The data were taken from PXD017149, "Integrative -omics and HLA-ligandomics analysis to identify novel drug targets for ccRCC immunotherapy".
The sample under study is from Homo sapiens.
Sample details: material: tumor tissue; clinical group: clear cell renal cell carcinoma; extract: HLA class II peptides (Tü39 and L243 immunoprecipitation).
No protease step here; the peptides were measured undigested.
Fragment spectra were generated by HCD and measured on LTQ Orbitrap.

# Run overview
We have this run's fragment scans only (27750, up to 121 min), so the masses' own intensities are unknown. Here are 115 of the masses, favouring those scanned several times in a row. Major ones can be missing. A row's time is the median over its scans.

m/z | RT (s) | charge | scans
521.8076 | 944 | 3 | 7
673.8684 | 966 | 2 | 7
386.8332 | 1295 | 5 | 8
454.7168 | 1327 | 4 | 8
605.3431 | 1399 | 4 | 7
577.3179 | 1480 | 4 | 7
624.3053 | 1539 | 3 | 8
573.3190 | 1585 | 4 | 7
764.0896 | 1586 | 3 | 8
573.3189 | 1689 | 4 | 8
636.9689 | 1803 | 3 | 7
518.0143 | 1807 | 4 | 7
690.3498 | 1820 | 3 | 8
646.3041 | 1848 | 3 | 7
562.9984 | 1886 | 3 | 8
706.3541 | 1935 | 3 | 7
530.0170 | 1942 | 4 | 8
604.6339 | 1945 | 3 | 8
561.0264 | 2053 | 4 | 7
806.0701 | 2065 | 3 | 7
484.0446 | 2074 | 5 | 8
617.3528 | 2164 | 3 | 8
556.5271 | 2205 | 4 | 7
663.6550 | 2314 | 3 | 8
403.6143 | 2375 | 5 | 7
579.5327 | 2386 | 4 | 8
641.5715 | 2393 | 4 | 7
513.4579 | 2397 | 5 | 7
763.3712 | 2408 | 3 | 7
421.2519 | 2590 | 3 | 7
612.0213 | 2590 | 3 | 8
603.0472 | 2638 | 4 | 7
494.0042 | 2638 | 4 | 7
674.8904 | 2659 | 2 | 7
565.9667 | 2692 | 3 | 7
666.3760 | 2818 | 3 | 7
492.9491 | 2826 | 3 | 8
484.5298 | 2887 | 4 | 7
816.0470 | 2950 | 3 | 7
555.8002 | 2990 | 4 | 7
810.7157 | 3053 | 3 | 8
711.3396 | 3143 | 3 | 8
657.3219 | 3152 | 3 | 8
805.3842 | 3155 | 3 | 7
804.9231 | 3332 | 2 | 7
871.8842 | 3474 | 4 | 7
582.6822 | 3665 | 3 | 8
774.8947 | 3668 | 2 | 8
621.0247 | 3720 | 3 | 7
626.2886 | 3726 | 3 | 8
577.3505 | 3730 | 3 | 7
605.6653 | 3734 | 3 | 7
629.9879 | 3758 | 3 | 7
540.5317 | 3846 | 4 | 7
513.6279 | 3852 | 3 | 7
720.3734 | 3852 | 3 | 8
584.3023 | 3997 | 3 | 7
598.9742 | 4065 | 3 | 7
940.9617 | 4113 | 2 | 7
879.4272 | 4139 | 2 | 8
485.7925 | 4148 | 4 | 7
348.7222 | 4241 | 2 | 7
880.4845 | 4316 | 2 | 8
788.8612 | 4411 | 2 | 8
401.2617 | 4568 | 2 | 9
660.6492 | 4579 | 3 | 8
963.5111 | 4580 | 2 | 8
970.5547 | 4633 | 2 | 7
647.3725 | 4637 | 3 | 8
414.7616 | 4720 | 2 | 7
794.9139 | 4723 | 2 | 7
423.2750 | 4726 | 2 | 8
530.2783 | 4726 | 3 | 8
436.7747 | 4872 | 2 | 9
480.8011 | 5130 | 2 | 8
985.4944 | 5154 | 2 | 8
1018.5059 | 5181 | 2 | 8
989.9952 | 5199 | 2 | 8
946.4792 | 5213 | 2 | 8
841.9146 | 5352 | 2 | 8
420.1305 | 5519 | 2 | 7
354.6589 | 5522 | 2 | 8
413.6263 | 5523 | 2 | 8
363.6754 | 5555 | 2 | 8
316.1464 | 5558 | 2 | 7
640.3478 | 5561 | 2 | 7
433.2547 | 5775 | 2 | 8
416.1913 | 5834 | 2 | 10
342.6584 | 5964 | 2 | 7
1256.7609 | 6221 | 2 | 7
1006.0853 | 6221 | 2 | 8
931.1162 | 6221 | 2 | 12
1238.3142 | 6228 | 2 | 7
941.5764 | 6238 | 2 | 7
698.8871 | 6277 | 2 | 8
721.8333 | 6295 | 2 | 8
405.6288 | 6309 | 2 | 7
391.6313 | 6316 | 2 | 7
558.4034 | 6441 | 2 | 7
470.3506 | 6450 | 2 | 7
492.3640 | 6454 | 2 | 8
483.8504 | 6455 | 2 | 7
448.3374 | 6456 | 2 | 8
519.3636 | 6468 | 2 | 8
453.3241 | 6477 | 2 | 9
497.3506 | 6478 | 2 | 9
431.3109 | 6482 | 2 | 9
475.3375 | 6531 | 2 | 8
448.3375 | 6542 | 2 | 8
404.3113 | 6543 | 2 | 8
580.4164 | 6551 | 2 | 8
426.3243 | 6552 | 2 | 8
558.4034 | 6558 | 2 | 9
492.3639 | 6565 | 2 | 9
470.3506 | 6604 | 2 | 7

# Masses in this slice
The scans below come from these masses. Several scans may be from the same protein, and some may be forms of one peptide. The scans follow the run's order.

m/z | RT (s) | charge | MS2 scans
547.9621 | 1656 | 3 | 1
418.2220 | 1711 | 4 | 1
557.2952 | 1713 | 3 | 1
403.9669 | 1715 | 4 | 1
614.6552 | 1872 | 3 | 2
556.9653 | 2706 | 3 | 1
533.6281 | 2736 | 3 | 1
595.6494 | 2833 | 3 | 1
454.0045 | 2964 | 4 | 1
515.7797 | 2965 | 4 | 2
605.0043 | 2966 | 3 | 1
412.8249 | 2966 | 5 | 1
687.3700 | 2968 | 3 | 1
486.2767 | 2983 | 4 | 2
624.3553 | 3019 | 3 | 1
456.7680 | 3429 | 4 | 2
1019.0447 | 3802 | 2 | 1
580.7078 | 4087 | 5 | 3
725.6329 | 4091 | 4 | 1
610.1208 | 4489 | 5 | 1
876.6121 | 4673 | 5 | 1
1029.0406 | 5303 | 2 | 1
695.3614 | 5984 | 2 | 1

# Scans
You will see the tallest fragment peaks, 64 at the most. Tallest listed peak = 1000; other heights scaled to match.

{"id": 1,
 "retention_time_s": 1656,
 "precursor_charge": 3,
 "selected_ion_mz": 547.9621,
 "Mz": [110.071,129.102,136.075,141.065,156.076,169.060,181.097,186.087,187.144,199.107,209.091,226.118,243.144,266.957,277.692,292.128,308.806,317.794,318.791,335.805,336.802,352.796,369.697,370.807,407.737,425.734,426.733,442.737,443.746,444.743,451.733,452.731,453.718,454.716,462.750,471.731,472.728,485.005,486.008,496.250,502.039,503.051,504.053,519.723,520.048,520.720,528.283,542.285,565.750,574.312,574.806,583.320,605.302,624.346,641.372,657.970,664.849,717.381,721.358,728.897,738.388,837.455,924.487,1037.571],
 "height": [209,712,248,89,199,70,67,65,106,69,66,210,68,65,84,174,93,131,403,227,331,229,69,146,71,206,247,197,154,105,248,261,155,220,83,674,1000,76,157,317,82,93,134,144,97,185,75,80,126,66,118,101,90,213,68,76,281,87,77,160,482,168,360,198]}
Leading candidate: ANKYQISVNKYRGT
Reliability: 99%
Protein: Fibrinogen beta chain (FGB, P02675)
Identified fragments:
| m/z | ion |
|---|---|
| 136.075 | immonium Y |
| 169.060 | b2-17 |
| 186.087 | b2 |
| 369.697 | y6^2 |
| 443.746 | b8-18^2 |
| 462.750 | y8^2 |
| 496.250 | y4 |
| 542.285 | precursor-17^3 |
| 574.312 | y10-18^2 |
| 574.806 | y10-17^2 |
| 583.320 | y10^2 |
| 605.302 | b5 |
| 624.346 | y5 |
| 664.849 | y11^2 |
| 721.358 | y6-17 |
| 728.897 | y12^2 |
| 738.388 | y6 |
| 837.455 | y7 |
| 924.487 | y8 |
| 1037.571 | y9 |

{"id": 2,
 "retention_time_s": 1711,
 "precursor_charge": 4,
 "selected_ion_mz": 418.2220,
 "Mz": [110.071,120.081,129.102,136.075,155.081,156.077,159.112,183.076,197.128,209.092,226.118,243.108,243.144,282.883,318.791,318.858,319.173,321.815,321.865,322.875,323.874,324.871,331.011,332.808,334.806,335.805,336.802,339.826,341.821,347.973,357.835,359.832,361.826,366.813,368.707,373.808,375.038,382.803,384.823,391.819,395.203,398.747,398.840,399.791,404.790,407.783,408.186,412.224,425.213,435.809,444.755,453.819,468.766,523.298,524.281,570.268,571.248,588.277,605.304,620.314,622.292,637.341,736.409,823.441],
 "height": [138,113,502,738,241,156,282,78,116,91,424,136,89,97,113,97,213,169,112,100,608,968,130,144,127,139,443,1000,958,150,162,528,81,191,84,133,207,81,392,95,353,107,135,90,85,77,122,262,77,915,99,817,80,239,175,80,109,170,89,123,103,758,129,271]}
Leading candidate: EANKYQISVNKYRG
Reliability: 90%
Protein: Fibrinogen beta chain (FGB, P02675)
Identified fragments:
| m/z | ion |
|---|---|
| 136.075 | immonium Y |
| 183.076 | b2-18 |
| 319.173 | y5^2 |
| 368.707 | y6^2 |
| 395.203 | y3 |
| 412.224 | y7^2 |
| 425.213 | b4-18 |
| 468.766 | y8^2 |
| 523.298 | y4 |
| 524.281 | y9-17^2 |
| 588.277 | b5-18 |
| 620.314 | y5-17 |
| 637.341 | y5 |
| 736.409 | y6 |
| 823.441 | y7 |

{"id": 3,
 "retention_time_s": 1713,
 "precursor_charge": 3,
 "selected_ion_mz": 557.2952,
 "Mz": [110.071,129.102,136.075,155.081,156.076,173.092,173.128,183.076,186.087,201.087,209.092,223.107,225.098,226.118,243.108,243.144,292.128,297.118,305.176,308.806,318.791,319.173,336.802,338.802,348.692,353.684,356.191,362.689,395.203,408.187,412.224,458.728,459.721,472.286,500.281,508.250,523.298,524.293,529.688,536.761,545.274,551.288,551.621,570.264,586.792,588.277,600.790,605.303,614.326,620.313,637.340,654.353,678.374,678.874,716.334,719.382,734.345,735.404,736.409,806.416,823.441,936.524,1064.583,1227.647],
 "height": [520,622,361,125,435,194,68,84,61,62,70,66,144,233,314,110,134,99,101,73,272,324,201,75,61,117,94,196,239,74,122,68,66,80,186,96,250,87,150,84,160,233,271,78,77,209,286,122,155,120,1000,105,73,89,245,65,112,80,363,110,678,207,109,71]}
The same neutral mass as scan 2, at another charge and at about the same time. Recurring here: that scan's y3, y4, y5, y5^2, y6, y7 and y7^2.
Leading candidate: EANKYQISVNKYRG
Reliability: 99%
Protein: Fibrinogen beta chain (FGB, P02675)
Identified fragments:
| m/z | ion |
|---|---|
| 136.075 | immonium Y |
| 173.092 | a2 |
| 183.076 | b2-18 |
| 186.087 | internal-AN |
| 201.087 | b2 |
| 243.144 | internal-NK |
| 292.128 | internal-YQ |
| 297.118 | b3-18 |
| 319.173 | y5^2 |
| 395.203 | y3 |
| 412.224 | y7^2 |
| 458.728 | b8-18^2 |
| 523.298 | y4 |
| 551.288 | precursor-18^3 |
| 551.621 | precursor-17^3 |
| 588.277 | b5-18 |
| 614.326 | y10^2 |
| 620.313 | y5-17 |
| 637.340 | y5 |
| 678.374 | y11^2 |
| 678.874 | y11^2+i |
| 716.334 | b6-18 |
| 719.382 | y6-17 |
| 734.345 | b6 |
| 736.409 | y6 |
| 806.416 | y7-17 |
| 823.441 | y7 |
| 936.524 | y8 |
| 1064.583 | y9 |
| 1227.647 | y10 |

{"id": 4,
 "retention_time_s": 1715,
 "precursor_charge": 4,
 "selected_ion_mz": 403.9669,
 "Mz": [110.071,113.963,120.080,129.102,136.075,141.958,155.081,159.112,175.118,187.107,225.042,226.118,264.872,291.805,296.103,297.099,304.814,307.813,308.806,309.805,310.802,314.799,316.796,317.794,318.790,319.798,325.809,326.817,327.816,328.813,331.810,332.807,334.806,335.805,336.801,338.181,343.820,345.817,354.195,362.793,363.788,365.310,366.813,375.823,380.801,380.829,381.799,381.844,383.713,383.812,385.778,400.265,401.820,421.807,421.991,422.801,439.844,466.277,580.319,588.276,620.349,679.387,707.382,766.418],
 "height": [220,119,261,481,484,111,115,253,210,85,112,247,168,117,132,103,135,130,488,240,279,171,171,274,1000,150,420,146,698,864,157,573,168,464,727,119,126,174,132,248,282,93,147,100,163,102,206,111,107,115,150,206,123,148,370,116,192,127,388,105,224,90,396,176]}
Relative to scan 2, this peptide measures about 57.02 Da lighter. Shifted by that mass: that scan's y3 to 338.181 (y2 here), y4 to 466.277 (y3 here), y5 to 580.319 (y4 here), y6 to 679.387 (y5 here), y7 to 766.418 (y6 here).
Leading candidate: EANKYQISVNKYR
Reliability: 90%
Protein: Fibrinogen beta chain (FGB, P02675)
Identified fragments:
| m/z | ion |
|---|---|
| 136.075 | immonium Y |
| 175.118 | y1 |
| 338.181 | y2 |
| 383.713 | y6^2 |
| 466.277 | y3 |
| 580.319 | y4 |
| 588.276 | b5-18 |
| 679.387 | y5 |
| 766.418 | y6 |

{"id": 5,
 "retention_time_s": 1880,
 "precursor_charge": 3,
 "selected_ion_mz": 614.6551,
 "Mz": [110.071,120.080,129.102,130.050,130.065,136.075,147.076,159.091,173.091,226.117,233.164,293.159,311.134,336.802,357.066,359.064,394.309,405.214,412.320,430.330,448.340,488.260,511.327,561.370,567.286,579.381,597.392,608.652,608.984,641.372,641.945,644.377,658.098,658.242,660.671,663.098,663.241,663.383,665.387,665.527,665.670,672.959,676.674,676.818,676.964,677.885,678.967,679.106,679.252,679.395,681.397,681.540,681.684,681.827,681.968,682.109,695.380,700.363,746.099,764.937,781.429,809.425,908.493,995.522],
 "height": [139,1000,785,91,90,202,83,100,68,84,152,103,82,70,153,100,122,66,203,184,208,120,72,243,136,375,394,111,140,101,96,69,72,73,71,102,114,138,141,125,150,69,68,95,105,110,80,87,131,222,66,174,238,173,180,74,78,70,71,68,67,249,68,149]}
Against scan 3, the neutral mass is about 172.08 Da heavier. Moved by the same mass, divided by the ion's charge: scan 3's y3 to 567.286 (y5 here), y4 to 695.380 (y6 here), y5 to 809.425 (y7 here), y5^2 to 405.214 (y7^2 here), y6 to 908.493 (y8 here).
Leading candidate: EANKYQISVNKYRGTA
Reliability: 90%
Protein: Fibrinogen beta chain (FGB, P02675)
Identified fragments:
| m/z | ion |
|---|---|
| 136.075 | immonium Y |
| 173.091 | a2 |
| 405.214 | y7^2 |
| 567.286 | y5 |
| 608.652 | precursor-18^3 |
| 608.984 | precursor-17^3 |
| 695.380 | y6 |
| 700.363 | y12^2 |
| 809.425 | y7 |
| 908.493 | y8 |
| 995.522 | y9 |

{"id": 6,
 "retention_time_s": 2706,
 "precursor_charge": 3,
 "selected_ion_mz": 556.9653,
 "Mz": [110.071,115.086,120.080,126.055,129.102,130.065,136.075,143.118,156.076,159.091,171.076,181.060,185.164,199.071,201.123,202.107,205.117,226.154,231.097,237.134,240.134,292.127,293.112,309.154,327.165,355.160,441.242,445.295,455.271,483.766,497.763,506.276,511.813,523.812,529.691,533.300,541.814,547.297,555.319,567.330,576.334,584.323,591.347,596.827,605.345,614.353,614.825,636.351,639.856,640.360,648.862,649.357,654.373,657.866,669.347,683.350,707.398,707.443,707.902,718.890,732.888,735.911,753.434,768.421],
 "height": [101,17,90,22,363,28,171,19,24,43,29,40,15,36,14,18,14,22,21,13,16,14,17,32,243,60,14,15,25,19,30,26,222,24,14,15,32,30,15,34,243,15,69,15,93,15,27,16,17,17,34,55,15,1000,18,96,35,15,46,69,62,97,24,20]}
Leading candidate: (pyro)-QSGVYELRVGRHVVS
Reliability: 99%
Protein: Angiopoietin-related protein 6 (ANGPTL6, Q8NI99)
Identified fragments:
| m/z | ion |
|---|---|
| 110.071 | immonium H |
| 136.075 | immonium Y |
| 171.076 | a2 |
| 181.060 | b2-18 |
| 199.071 | b2 |
| 205.117 | y2 |
| 237.134 | internal-HV |
| 293.112 | internal-YE |
| 327.165 | a4 |
| 355.160 | b4 |
| 441.242 | y4 |
| 455.271 | y8^2 |
| 511.813 | y9^2 |
| 567.330 | y10-18^2 |
| 576.334 | y10^2 |
| 614.825 | b11^2 |
| 636.351 | y6-18 |
| 648.862 | y11-18^2 |
| 649.357 | y11-17^2 |
| 657.866 | y11^2 |
| 683.350 | b12^2 |
| 707.398 | y12^2 |
| 707.902 | y12^2+i |
| 732.888 | b13^2 |
| 735.911 | y13^2 |
| 753.434 | y7 |

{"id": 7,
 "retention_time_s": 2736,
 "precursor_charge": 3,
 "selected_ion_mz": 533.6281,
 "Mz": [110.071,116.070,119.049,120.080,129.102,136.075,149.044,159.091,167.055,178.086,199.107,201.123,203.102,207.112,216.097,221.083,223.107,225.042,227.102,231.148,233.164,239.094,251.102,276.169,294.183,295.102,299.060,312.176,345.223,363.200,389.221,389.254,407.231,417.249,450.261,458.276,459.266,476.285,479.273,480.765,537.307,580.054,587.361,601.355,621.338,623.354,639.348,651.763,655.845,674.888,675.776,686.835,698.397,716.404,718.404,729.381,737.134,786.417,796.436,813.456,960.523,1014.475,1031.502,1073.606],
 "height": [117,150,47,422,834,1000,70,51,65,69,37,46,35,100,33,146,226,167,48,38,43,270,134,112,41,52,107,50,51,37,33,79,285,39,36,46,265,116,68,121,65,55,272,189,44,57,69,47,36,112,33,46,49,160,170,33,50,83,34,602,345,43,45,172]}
Leading candidate: YSFKIFPEKNIRG
Reliability: 99%
Protein: Endoglin (ENG, P17813)
Identified fragments:
| m/z | ion |
|---|---|
| 120.080 | immonium F |
| 136.075 | immonium Y |
| 199.107 | internal-PE-28 |
| 223.107 | a2 |
| 227.102 | internal-PE |
| 251.102 | b2 |
| 276.169 | internal-FK |
| 294.183 | y5^2 |
| 345.223 | y3 |
| 363.200 | internal-SFK |
| 389.254 | internal-FKI |
| 407.231 | y7^2 |
| 450.261 | y11^3 |
| 459.266 | y4 |
| 476.285 | internal-SFKI |
| 479.273 | y12^3 |
| 480.765 | y8^2 |
| 537.307 | y9^2 |
| 587.361 | y5 |
| 601.355 | y10^2 |
| 621.338 | b5-18 |
| 639.348 | b5 |
| 674.888 | y11^2 |
| 698.397 | y6-18 |
| 716.404 | y6 |
| 718.404 | y12^2 |
| 786.417 | b6 |
| 796.436 | y7-17 |
| 813.456 | y7 |
| 960.523 | y8 |
| 1073.606 | y9 |

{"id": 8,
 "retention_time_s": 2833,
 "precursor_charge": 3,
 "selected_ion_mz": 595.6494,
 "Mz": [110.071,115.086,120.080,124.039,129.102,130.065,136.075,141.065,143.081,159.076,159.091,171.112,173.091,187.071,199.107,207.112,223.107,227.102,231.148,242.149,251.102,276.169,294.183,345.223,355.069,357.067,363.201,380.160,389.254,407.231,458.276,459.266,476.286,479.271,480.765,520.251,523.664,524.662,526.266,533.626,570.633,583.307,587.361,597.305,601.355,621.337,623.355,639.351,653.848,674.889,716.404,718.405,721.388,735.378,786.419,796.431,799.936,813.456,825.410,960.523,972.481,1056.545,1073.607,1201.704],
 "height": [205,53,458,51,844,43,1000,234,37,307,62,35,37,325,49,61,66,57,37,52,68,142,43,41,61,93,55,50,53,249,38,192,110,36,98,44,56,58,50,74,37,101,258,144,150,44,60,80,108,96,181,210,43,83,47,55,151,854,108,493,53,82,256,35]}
Relative to scan 7, this peptide measures about 186.06 Da heavier. Recurring here: that scan's y7^2, y8, y8^2, y9, y10^2, y11^2, y12^2 and y12^3. Shifted by that mass: scan 7's b5 to 825.410 (b7 here), b6 to 972.481 (b8 here).
Leading candidate: GEYSFKIFPEKNIRG
Reliability: 99%
Protein: Endoglin (ENG, P17813)
Identified fragments:
| m/z | ion |
|---|---|
| 120.080 | immonium F |
| 136.075 | immonium Y |
| 159.076 | a2 |
| 187.071 | b2 |
| 199.107 | internal-PE-28 |
| 223.107 | internal-YS-28 |
| 227.102 | internal-PE |
| 251.102 | internal-YS |
| 276.169 | internal-FK |
| 294.183 | y5^2 |
| 345.223 | y3 |
| 363.201 | internal-SFK |
| 389.254 | internal-FKI |
| 407.231 | y7^2 |
| 459.266 | y4 |
| 476.286 | internal-SFKI |
| 479.271 | y12^3 |
| 480.765 | y8^2 |
| 526.266 | b9-18^2 |
| 533.626 | y13^3 |
| 587.361 | y5 |
| 601.355 | y10^2 |
| 674.889 | y11^2 |
| 716.404 | y6 |
| 718.405 | y12^2 |
| 796.431 | y7-17 |
| 799.936 | y13^2 |
| 813.456 | y7 |
| 825.410 | b7 |
| 960.523 | y8 |
| 972.481 | b8 |
| 1073.607 | y9 |
| 1201.704 | y10 |

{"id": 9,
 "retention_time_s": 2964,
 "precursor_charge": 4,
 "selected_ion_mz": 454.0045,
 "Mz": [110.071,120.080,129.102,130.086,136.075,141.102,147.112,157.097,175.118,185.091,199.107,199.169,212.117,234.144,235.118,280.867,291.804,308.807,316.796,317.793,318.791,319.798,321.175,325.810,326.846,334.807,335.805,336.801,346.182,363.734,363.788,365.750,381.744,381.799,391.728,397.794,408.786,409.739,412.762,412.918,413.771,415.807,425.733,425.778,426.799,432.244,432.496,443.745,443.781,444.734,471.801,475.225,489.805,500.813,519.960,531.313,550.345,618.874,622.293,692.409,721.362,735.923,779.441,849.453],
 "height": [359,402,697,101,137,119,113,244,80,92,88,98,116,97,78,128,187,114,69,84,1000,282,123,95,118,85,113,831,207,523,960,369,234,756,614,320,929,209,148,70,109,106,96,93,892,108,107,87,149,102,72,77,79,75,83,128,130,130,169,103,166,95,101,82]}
Leading candidate: SPASSFHVLRSLPLSSK
Reliability: 99%
Protein: Integrin beta-5 (ITGB5, P18084)
Identified fragments:
| m/z | ion |
|---|---|
| 110.071 | immonium H |
| 120.080 | immonium F |
| 129.102 | y1-18 |
| 130.086 | y1-17 |
| 147.112 | y1 |
| 157.097 | a2 |
| 185.091 | b2 |
| 234.144 | y2 |
| 321.175 | y3 |
| 412.918 | y11^3 |
| 432.244 | y16^4 |
| 432.496 | y16^4+i |
| 500.813 | y9^2 |
| 519.960 | y14^3 |
| 531.313 | y5 |
| 550.345 | y10^2 |
| 618.874 | y11^2 |
| 692.409 | y12^2 |
| 735.923 | y13^2 |
| 779.441 | y14^2 |

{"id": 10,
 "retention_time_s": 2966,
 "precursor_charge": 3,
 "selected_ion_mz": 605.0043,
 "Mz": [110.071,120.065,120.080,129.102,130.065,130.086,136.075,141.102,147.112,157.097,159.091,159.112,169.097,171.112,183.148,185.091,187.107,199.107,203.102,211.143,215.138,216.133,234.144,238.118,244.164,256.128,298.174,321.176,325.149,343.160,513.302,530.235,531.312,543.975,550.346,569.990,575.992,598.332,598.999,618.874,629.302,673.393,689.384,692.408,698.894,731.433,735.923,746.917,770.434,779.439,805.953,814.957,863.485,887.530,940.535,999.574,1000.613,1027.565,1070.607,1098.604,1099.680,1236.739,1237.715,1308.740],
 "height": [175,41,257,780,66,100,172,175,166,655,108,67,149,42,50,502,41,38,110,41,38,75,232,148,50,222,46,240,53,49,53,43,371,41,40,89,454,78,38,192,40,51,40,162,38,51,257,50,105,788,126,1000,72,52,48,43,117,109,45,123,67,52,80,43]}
Same neutral mass as scan 9, at another charge and at about the same time. Shared peaks include that scan's y2, y3, y5, y10^2, y11^2, y12^2, y13^2 and y14^2.
Leading candidate: SPASSFHVLRSLPLSSK
Reliability: 99%
Protein: Integrin beta-5 (ITGB5, P18084)
Identified fragments:
| m/z | ion |
|---|---|
| 110.071 | immonium H |
| 120.080 | immonium F |
| 129.102 | y1-18 |
| 130.086 | y1-17 |
| 141.102 | internal-PA-28 |
| 147.112 | y1 |
| 157.097 | a2 |
| 169.097 | internal-PA |
| 183.148 | internal-LP-28 |
| 185.091 | b2 |
| 211.143 | internal-LP |
| 216.133 | y2-18 |
| 234.144 | y2 |
| 238.118 | b3-18 |
| 256.128 | b3 |
| 298.174 | internal-SLP |
| 321.176 | y3 |
| 325.149 | b4-18 |
| 343.160 | b4 |
| 513.302 | y5-18 |
| 531.312 | y5 |
| 550.346 | y10^2 |
| 575.992 | y16^3 |
| 598.999 | precursor-18^3 |
| 618.874 | y11^2 |
| 692.408 | y12^2 |
| 731.433 | y7 |
| 735.923 | y13^2 |
| 746.917 | b14^2 |
| 770.434 | y14-18^2 |
| 779.439 | y14^2 |
| 805.953 | y15-18^2 |
| 814.957 | y15^2 |
| 863.485 | y16^2 |
| 887.530 | y8 |
| 1000.613 | y9 |
| 1099.680 | y10 |
| 1236.739 | y11 |

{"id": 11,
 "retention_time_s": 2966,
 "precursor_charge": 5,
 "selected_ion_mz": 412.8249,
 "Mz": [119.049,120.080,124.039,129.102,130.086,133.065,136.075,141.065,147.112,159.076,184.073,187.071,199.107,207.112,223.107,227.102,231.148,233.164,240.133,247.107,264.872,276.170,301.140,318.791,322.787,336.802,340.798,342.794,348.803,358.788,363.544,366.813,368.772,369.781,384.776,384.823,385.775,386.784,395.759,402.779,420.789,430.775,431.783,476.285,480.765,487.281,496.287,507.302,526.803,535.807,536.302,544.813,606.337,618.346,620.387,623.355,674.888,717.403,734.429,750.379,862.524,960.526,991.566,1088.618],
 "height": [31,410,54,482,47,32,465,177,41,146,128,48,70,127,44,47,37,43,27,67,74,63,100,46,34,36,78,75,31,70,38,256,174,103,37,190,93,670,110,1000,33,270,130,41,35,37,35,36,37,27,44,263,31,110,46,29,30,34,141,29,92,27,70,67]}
Compared with scan 8, the neutral mass is about 275.16 Da heavier. Shared peaks include scan 8's b2. Moved by the same mass: that scan's y3 to 620.387 (y5 here), y4 to 734.429 (y6 here), y5 to 862.524 (y7 here), y6 to 991.566 (y8 here), y7 to 1088.618 (y9 here).
Leading candidate: GEYSFKIFPEKNIRGFK
Reliability: 99%
Protein: Endoglin (ENG, P17813)
Identified fragments:
| m/z | ion |
|---|---|
| 120.080 | immonium F |
| 129.102 | y1-18 |
| 130.086 | y1-17 |
| 136.075 | immonium Y |
| 147.112 | y1 |
| 159.076 | a2 |
| 187.071 | b2 |
| 276.170 | y2-18 |
| 363.544 | y9^3 |
| 476.285 | internal-SFKI |
| 487.281 | y8-18^2 |
| 496.287 | y8^2 |
| 507.302 | y4 |
| 535.807 | y9-18^2 |
| 536.302 | y9-17^2 |
| 544.813 | y9^2 |
| 618.346 | y10^2 |
| 620.387 | y5 |
| 674.888 | y11^2 |
| 717.403 | y6-17 |
| 734.429 | y6 |
| 862.524 | y7 |
| 991.566 | y8 |
| 1088.618 | y9 |

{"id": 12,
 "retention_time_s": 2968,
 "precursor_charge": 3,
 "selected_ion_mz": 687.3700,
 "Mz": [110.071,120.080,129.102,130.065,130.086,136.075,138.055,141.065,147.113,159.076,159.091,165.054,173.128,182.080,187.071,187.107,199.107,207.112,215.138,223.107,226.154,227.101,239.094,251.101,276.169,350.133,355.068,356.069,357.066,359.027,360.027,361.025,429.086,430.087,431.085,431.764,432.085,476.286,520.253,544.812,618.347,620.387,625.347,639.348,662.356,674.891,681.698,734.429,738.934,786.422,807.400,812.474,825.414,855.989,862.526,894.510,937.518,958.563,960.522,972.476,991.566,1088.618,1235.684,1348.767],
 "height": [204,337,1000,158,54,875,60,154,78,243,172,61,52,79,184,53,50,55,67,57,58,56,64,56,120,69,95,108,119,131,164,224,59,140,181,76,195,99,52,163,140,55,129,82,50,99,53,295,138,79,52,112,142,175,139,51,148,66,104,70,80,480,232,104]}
The same neutral mass as scan 11, at another charge and at about the same time. The peaks in common include that scan's y5, y6, y7, y8, y9, y9^2, y10^2 and y11^2.
Leading candidate: GEYSFKIFPEKNIRGFK
Reliability: 99%
Protein: Endoglin (ENG, P17813)
Identified fragments:
| m/z | ion |
|---|---|
| 120.080 | immonium F |
| 129.102 | y1-18 |
| 130.086 | y1-17 |
| 136.075 | immonium Y |
| 147.113 | y1 |
| 159.076 | a2 |
| 187.071 | b2 |
| 199.107 | internal-PE-28 |
| 223.107 | internal-YS-28 |
| 227.101 | internal-PE |
| 251.101 | internal-YS |
| 276.169 | y2-18 |
| 350.133 | b3 |
| 431.764 | y7^2 |
| 476.286 | internal-SFKI |
| 544.812 | y9^2 |
| 618.347 | y10^2 |
| 620.387 | y5 |
| 625.347 | y15^3 |
| 674.891 | y11^2 |
| 681.698 | precursor-17^3 |
| 734.429 | y6 |
| 738.934 | y12^2 |
| 807.400 | b7-18 |
| 812.474 | y13^2 |
| 825.414 | b7 |
| 855.989 | y14^2 |
| 862.526 | y7 |
| 937.518 | y15^2 |
| 972.476 | b8 |
| 991.566 | y8 |
| 1088.618 | y9 |
| 1235.684 | y10 |
| 1348.767 | y11 |

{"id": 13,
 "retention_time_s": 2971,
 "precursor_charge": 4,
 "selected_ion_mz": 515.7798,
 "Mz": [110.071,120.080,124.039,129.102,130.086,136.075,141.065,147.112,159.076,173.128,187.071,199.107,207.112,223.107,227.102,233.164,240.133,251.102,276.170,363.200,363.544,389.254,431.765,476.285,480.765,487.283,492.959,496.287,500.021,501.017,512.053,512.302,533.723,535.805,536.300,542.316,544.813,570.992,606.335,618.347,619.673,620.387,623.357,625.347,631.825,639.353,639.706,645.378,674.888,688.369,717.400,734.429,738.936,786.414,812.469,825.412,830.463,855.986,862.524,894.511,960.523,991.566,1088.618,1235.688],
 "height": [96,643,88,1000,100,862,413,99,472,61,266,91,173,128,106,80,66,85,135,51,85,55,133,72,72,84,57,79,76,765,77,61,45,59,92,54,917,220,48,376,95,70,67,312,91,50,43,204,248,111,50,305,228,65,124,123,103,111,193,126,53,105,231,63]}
Same neutral mass as scan 12, in a different charge state and at about the same time. Recurring here: scan 12's y9^2, y10, y10^2, y11^2, y12^2, y13^2, y14^2 and y15^3.
Leading candidate: GEYSFKIFPEKNIRGFK
Reliability: 99%
Protein: Endoglin (ENG, P17813)
Identified fragments:
| m/z | ion |
|---|---|
| 120.080 | immonium F |
| 129.102 | y1-18 |
| 130.086 | y1-17 |
| 136.075 | immonium Y |
| 147.112 | y1 |
| 159.076 | a2 |
| 187.071 | b2 |
| 199.107 | internal-PE-28 |
| 223.107 | internal-YS-28 |
| 227.102 | internal-PE |
| 251.102 | internal-YS |
| 276.170 | y2-18 |
| 363.200 | internal-SFK |
| 363.544 | y9^3 |
| 389.254 | internal-FKI |
| 431.765 | y7^2 |
| 476.285 | internal-SFKI |
| 487.283 | y8-18^2 |
| 492.959 | y12^3 |
| 496.287 | y8^2 |
| 535.805 | y9-18^2 |
| 536.300 | y9-17^2 |
| 544.813 | y9^2 |
| 570.992 | y14^3 |
| 618.347 | y10^2 |
| 620.387 | y5 |
| 625.347 | y15^3 |
| 674.888 | y11^2 |
| 717.400 | y6-17 |
| 734.429 | y6 |
| 738.936 | y12^2 |
| 812.469 | y13^2 |
| 825.412 | b7 |
| 855.986 | y14^2 |
| 862.524 | y7 |
| 991.566 | y8 |
| 1088.618 | y9 |
| 1235.688 | y10 |

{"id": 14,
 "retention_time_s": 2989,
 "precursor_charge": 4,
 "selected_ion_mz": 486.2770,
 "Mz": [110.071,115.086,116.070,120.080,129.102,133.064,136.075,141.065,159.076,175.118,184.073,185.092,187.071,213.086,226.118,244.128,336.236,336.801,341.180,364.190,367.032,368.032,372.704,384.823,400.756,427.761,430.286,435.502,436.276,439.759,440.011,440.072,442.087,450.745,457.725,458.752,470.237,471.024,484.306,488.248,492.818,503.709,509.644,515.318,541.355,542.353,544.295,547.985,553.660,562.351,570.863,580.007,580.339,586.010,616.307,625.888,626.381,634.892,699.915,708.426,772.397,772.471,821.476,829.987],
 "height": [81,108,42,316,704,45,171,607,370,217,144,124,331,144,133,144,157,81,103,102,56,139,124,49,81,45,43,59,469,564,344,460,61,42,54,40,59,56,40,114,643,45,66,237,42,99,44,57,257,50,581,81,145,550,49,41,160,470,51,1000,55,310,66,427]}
Leading candidate: ADPDKFQGVIAELKVRR
Reliability: 99%
Protein: Collagen alpha-1(XVIII) chain (COL18A1, P39060)
Identified fragments:
| m/z | ion |
|---|---|
| 120.080 | immonium F |
| 159.076 | a2 |
| 175.118 | y1 |
| 185.092 | internal-DP-28 |
| 187.071 | b2 |
| 213.086 | internal-DP |
| 244.128 | internal-DK |
| 336.236 | y5^2 |
| 341.180 | internal-PDK |
| 400.756 | y6^2 |
| 427.761 | y7-17^2 |
| 430.286 | y3 |
| 436.276 | y7^2 |
| 439.759 | y15^4 |
| 440.011 | y15^4+i |
| 484.306 | y8-17^2 |
| 488.248 | internal-PDKF |
| 492.818 | y8^2 |
| 515.318 | y13^3 |
| 541.355 | y4-17 |
| 542.353 | y9^2 |
| 553.660 | y14^3 |
| 562.351 | y10-17^2 |
| 570.863 | y10^2 |
| 586.010 | y15^3 |
| 616.307 | internal-PDKFQ |
| 625.888 | y11-18^2 |
| 626.381 | y11-17^2 |
| 634.892 | y11^2 |
| 699.915 | y12-17^2 |
| 708.426 | y12^2 |
| 772.471 | y13^2 |
| 821.476 | y14-17^2 |
| 829.987 | y14^2 |

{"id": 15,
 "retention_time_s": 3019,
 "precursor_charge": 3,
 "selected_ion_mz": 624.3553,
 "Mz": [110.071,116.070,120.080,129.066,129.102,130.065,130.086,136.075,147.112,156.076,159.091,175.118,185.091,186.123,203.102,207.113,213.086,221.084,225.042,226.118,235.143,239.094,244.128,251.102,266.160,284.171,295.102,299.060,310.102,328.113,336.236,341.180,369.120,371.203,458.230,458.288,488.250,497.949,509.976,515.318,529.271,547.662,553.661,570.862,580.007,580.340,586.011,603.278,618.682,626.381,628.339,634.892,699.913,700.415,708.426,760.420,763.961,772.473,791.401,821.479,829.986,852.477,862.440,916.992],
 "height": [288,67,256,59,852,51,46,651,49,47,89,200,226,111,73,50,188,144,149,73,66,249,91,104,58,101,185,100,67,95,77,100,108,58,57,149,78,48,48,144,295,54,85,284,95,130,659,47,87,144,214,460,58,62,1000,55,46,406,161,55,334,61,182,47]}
Relative to scan 14, the neutral mass is about 71.03 Da lighter. The peaks in common include that scan's y10^2, y11^2, y12^2, y13^2, y13^3, y14^2, y14^3 and y15^3.
Leading candidate: DPDKFQGVIAELKVRR
Reliability: 90%
Protein: Collagen alpha-1(XVIII) chain (COL18A1, P39060)
Identified fragments:
| m/z | ion |
|---|---|
| 120.080 | immonium F |
| 175.118 | y1 |
| 185.091 | a2 |
| 213.086 | b2 |
| 310.102 | b3-18 |
| 328.113 | b3 |
| 336.236 | y5^2 |
| 341.180 | internal-PDK |
| 488.250 | internal-PDKF |
| 515.318 | y13^3 |
| 553.661 | y14^3 |
| 570.862 | y10^2 |
| 586.011 | y15^3 |
| 603.278 | b5 |
| 618.682 | precursor-17^3 |
| 626.381 | y11-17^2 |
| 634.892 | y11^2 |
| 699.913 | y12-17^2 |
| 700.415 | y12-17^2+i |
| 708.426 | y12^2 |
| 763.961 | y13-17^2 |
| 772.473 | y13^2 |
| 821.479 | y14-17^2 |
| 829.986 | y14^2 |

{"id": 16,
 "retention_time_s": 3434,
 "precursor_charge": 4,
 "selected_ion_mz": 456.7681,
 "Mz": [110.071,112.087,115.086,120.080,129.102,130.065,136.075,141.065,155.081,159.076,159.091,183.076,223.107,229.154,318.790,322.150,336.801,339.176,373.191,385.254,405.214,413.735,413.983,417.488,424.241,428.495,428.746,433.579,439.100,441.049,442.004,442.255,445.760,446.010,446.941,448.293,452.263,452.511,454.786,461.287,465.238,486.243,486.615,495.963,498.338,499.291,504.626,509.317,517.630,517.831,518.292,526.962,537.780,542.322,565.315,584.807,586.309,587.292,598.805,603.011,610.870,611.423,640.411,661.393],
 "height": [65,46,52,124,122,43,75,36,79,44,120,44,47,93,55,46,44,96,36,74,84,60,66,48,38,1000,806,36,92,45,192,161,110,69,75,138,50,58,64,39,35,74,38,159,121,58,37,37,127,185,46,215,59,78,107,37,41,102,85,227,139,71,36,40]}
Leading candidate: (pyro)-QARFTWRGARLLRPL
Reliability: 99%
Protein: Phospholipid phosphatase 3 (PLPP3, O14495)
Identified fragments:
| m/z | ion |
|---|---|
| 112.087 | immonium R-17 |
| 120.080 | immonium F |
| 155.081 | a2 |
| 159.091 | immonium W |
| 183.076 | b2 |
| 229.154 | y2 |
| 322.150 | b3-17 |
| 339.176 | b3 |
| 385.254 | y3 |
| 405.214 | b10^3 |
| 446.941 | y11^3 |
| 448.293 | y8^2 |
| 452.263 | precursor-18^4 |
| 452.511 | precursor-17^4 |
| 465.238 | b7^2 |
| 486.243 | b4 |
| 495.963 | y12^3 |
| 498.338 | y4 |
| 517.831 | y9-17^2 |
| 587.292 | b5 |
| 598.805 | b10-17^2 |
| 610.870 | y10-17^2 |
| 611.423 | y5 |
| 661.393 | y11-17^2 |

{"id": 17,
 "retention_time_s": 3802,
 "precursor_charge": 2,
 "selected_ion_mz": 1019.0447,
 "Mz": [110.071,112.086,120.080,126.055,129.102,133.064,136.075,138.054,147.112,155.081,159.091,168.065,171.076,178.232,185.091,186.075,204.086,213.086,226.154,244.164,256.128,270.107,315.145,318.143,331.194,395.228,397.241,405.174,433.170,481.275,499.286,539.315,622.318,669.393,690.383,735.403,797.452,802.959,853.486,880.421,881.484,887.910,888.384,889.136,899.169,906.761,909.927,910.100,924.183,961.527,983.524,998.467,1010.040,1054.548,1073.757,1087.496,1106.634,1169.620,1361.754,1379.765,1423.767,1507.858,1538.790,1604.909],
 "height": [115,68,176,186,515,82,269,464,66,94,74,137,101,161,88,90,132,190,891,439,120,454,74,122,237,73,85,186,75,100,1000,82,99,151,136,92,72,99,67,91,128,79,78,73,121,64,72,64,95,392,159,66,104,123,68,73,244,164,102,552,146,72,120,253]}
Leading candidate: DPGYPKPISVWQGIPASPK
Reliability: 99%
Protein: Matrix metalloproteinase-15 (MMP15, P51511)
Identified fragments:
| m/z | ion |
|---|---|
| 129.102 | y1-18 |
| 136.075 | immonium Y |
| 147.112 | y1 |
| 155.081 | internal-PG |
| 159.091 | immonium W |
| 185.091 | a2 |
| 213.086 | b2 |
| 226.154 | y2-18 |
| 244.164 | y2 |
| 256.128 | internal-PAS |
| 270.107 | b3 |
| 315.145 | internal-WQ |
| 318.143 | internal-PGY |
| 331.194 | y3 |
| 397.241 | internal-PISV |
| 405.174 | a4 |
| 433.170 | b4 |
| 481.275 | y5-18 |
| 499.286 | y5 |
| 669.393 | y7 |
| 690.383 | y13^2 |
| 797.452 | y8 |
| 802.959 | y15^2 |
| 961.527 | y18^2 |
| 983.524 | y9 |
| 1010.040 | precursor-18^2 |
| 1054.548 | b10 |
| 1169.620 | y11 |
| 1361.754 | y13-18 |
| 1379.765 | y13 |
| 1507.858 | y14 |
| 1538.790 | b14 |
| 1604.909 | y15 |

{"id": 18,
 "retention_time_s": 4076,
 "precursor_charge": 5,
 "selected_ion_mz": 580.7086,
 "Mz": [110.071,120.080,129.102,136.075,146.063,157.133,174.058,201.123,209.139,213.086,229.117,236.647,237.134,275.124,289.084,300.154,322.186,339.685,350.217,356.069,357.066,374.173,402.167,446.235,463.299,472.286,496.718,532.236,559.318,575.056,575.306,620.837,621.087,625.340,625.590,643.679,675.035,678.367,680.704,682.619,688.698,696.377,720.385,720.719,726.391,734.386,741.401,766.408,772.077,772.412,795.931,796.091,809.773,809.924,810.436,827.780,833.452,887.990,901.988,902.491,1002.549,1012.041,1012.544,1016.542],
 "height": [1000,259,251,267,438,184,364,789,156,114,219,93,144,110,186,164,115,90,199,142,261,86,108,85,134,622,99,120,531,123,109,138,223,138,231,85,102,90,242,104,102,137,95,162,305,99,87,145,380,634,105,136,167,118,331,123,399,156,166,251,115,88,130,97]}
Leading candidate: (ac)-MDIAIHHPWIRRPFFPFHSPSRL
Reliability: 99%
Protein: Alpha-crystallin B chain (CRYAB, P02511)
Identified fragments:
| m/z | ion |
|---|---|
| 110.071 | immonium H |
| 120.080 | immonium F |
| 146.063 | a1 |
| 174.058 | b1 |
| 201.123 | internal-DI-28 |
| 229.117 | internal-DI |
| 236.647 | y4^2 |
| 275.124 | internal-HH |
| 289.084 | b2 |
| 300.154 | internal-DIA |
| 322.186 | internal-AIH |
| 339.685 | y6-18^2 |
| 374.173 | a3 |
| 402.167 | b3 |
| 472.286 | y4 |
| 559.318 | y5 |
| 678.367 | y6-18 |
| 680.704 | y16^3 |
| 696.377 | y6 |
| 726.391 | y17^3 |
| 772.077 | y18^3 |
| 772.412 | y18^3+i |
| 809.773 | y19^3 |
| 1012.041 | y16-17^2 |
| 1012.544 | y16-17^2+i |

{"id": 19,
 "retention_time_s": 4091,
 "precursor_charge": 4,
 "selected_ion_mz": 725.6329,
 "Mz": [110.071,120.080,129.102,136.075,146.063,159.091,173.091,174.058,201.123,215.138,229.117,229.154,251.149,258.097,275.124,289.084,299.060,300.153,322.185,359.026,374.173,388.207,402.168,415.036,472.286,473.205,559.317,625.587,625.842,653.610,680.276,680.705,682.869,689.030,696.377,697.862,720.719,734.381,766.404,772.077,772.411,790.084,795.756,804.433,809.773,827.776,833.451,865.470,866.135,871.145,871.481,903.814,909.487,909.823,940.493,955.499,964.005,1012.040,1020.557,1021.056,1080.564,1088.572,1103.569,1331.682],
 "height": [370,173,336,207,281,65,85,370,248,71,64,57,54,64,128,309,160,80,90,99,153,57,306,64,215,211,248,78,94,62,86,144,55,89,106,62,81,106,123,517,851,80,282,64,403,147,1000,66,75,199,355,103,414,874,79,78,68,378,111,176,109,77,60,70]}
The same neutral mass as scan 18, at another charge and at about the same time. Recurring here: scan 18's b2, b3, y4, y5, y6, y16^3, y18^3 and y19^3.
Leading candidate: (ac)-MDIAIHHPWIRRPFFPFHSPSRL
Reliability: 99%
Protein: Alpha-crystallin B chain (CRYAB, P02511)
Identified fragments:
| m/z | ion |
|---|---|
| 110.071 | immonium H |
| 120.080 | immonium F |
| 146.063 | a1 |
| 159.091 | immonium W |
| 174.058 | b1 |
| 201.123 | internal-DI-28 |
| 229.117 | internal-DI |
| 251.149 | internal-IH |
| 275.124 | internal-HH |
| 289.084 | b2 |
| 300.153 | internal-DIA |
| 322.185 | internal-AIH |
| 374.173 | a3 |
| 388.207 | internal-IHH |
| 402.168 | b3 |
| 472.286 | y4 |
| 473.205 | b4 |
| 559.317 | y5 |
| 653.610 | y21^4 |
| 680.705 | y16^3 |
| 696.377 | y6 |
| 697.862 | b11-18^2 |
| 772.077 | y18^3 |
| 772.411 | y18^3+i |
| 809.773 | y19^3 |
| 871.145 | y21^3 |
| 871.481 | y21^3+i |
| 909.487 | y22^3 |
| 909.823 | y22^3+i |
| 940.493 | y8 |
| 1012.040 | y16-17^2 |
| 1020.557 | y16^2 |
| 1021.056 | y16^2+i |
| 1080.564 | y17-17^2 |
| 1331.682 | y11 |

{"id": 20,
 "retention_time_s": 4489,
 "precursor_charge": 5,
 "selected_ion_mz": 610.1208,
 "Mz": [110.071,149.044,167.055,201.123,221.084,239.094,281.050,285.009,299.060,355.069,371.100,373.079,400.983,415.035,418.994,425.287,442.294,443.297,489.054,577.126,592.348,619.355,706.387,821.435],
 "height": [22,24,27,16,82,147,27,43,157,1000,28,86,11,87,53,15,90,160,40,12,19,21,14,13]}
Leading candidate: (ac)-MDIAIHHPWIRRPFFPFHSPSRLF
Reliability: 60%
Protein: Alpha-crystallin B chain (CRYAB, P02511), if the peptide is right
Identified fragments:
| m/z | ion |
|---|---|
| 110.071 | immonium H |
| 619.355 | y5 |
| 706.387 | y6 |

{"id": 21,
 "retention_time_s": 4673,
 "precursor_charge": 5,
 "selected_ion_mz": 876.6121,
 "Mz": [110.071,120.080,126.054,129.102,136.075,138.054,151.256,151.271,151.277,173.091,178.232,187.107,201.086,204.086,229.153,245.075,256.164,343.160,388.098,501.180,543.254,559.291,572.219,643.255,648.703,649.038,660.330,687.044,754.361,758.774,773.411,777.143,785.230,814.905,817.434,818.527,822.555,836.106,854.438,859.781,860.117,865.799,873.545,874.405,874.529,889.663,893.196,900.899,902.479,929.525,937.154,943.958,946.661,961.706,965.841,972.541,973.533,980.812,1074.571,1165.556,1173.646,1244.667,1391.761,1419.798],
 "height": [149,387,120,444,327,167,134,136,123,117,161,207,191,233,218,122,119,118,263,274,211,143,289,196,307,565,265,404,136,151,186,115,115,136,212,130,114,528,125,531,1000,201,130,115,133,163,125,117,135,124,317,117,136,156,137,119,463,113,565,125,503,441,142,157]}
Leading candidate: unassigned

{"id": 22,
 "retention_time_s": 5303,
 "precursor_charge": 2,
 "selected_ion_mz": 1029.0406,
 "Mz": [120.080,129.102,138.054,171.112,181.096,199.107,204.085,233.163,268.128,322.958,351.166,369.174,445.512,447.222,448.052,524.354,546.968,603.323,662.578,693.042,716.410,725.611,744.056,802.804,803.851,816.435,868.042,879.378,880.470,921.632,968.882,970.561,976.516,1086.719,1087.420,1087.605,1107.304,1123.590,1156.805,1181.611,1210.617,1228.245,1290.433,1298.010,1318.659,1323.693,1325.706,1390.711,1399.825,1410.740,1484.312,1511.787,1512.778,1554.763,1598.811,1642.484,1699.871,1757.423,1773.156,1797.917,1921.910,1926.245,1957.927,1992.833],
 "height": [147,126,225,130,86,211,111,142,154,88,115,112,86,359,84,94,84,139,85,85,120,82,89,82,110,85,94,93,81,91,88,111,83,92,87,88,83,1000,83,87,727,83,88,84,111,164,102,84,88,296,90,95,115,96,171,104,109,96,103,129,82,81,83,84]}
Leading candidate: LFPTSTSLSPFYLRPPSF
Reliability: 99%
Protein: Alpha-crystallin B chain (CRYAB, P02511)
Identified fragments:
| m/z | ion |
|---|---|
| 120.080 | immonium F |
| 171.112 | internal-PT-28 |
| 181.096 | internal-PT-18 |
| 199.107 | internal-PT |
| 233.163 | a2 |
| 447.222 | y4 |
| 603.323 | y5 |
| 716.410 | y6 |
| 1123.590 | y9 |
| 1210.617 | y10 |
| 1323.693 | y11 |
| 1410.740 | y12 |
| 1511.787 | y13 |
| 1512.778 | y13+i |
| 1598.811 | y14 |
| 1699.871 | y15 |

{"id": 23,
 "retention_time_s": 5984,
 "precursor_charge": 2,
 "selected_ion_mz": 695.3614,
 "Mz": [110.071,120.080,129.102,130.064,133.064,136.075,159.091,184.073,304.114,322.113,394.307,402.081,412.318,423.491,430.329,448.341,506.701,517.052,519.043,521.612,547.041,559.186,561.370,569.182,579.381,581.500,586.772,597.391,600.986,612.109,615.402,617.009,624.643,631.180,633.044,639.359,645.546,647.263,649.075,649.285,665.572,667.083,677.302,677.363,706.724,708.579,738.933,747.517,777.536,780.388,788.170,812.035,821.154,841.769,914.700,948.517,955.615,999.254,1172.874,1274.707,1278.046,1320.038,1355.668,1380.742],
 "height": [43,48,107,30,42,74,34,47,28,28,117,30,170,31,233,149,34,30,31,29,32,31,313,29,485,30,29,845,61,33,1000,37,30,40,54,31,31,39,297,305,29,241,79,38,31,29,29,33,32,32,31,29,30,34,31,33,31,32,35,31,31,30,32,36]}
Leading candidate: unidentified

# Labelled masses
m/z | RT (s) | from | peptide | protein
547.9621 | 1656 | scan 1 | ANKYQISVNKYRGT | FGB
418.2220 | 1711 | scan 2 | EANKYQISVNKYRG | FGB
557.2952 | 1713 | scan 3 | EANKYQISVNKYRG | FGB
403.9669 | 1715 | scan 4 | EANKYQISVNKYR | FGB
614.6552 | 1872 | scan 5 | EANKYQISVNKYRGTA | FGB
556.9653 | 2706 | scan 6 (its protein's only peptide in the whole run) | (pyro)-QSGVYELRVGRHVVS | ANGPTL6 (rests on one peptide)
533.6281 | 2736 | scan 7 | YSFKIFPEKNIRG | ENG
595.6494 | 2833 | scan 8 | GEYSFKIFPEKNIRG | ENG
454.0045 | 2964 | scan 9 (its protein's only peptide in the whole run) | SPASSFHVLRSLPLSSK | ITGB5 (rests on one peptide)
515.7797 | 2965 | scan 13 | GEYSFKIFPEKNIRGFK | ENG
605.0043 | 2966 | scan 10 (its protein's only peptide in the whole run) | SPASSFHVLRSLPLSSK | ITGB5 (rests on one peptide)
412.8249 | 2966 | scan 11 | GEYSFKIFPEKNIRGFK | ENG
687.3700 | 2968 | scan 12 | GEYSFKIFPEKNIRGFK | ENG
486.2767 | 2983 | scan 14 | ADPDKFQGVIAELKVRR | COL18A1
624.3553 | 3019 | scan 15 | DPDKFQGVIAELKVRR | COL18A1
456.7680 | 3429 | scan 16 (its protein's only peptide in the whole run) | (pyro)-QARFTWRGARLLRPL | PLPP3 (rests on one peptide)
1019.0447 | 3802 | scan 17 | DPGYPKPISVWQGIPASPK | MMP15
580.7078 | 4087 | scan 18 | (ac)-MDIAIHHPWIRRPFFPFHSPSRL | CRYAB
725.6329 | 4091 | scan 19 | (ac)-MDIAIHHPWIRRPFFPFHSPSRL | CRYAB
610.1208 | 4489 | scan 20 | (ac)-MDIAIHHPWIRRPFFPFHSPSRLF (uncertain) | CRYAB, if the peptide is right
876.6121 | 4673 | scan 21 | unknown | -
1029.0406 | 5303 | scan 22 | LFPTSTSLSPFYLRPPSF | CRYAB
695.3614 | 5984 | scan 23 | unknown | -

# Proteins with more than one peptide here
- Scans 1, 2, 3, 4 and 5: 4 peptides of Fibrinogen beta chain (FGB, P02675). These scans cover residues 364-379 of its 491 residues.
- Scans 7, 8, 11, 12 and 13: 3 peptides of Endoglin (ENG, P17813). These scans cover residues 275-291 of its 658 residues.
- Scans 14 and 15: 2 peptides of Collagen alpha-1(XVIII) chain (COL18A1, P39060). These scans cover residues 626-642 of its 1754 residues.
- Scans 18, 19 and 22: 2 peptides of Alpha-crystallin B chain (CRYAB, P02511). These scans cover residues 1-23 and 37-54 of its 175 residues. Scan 20 may belong here too.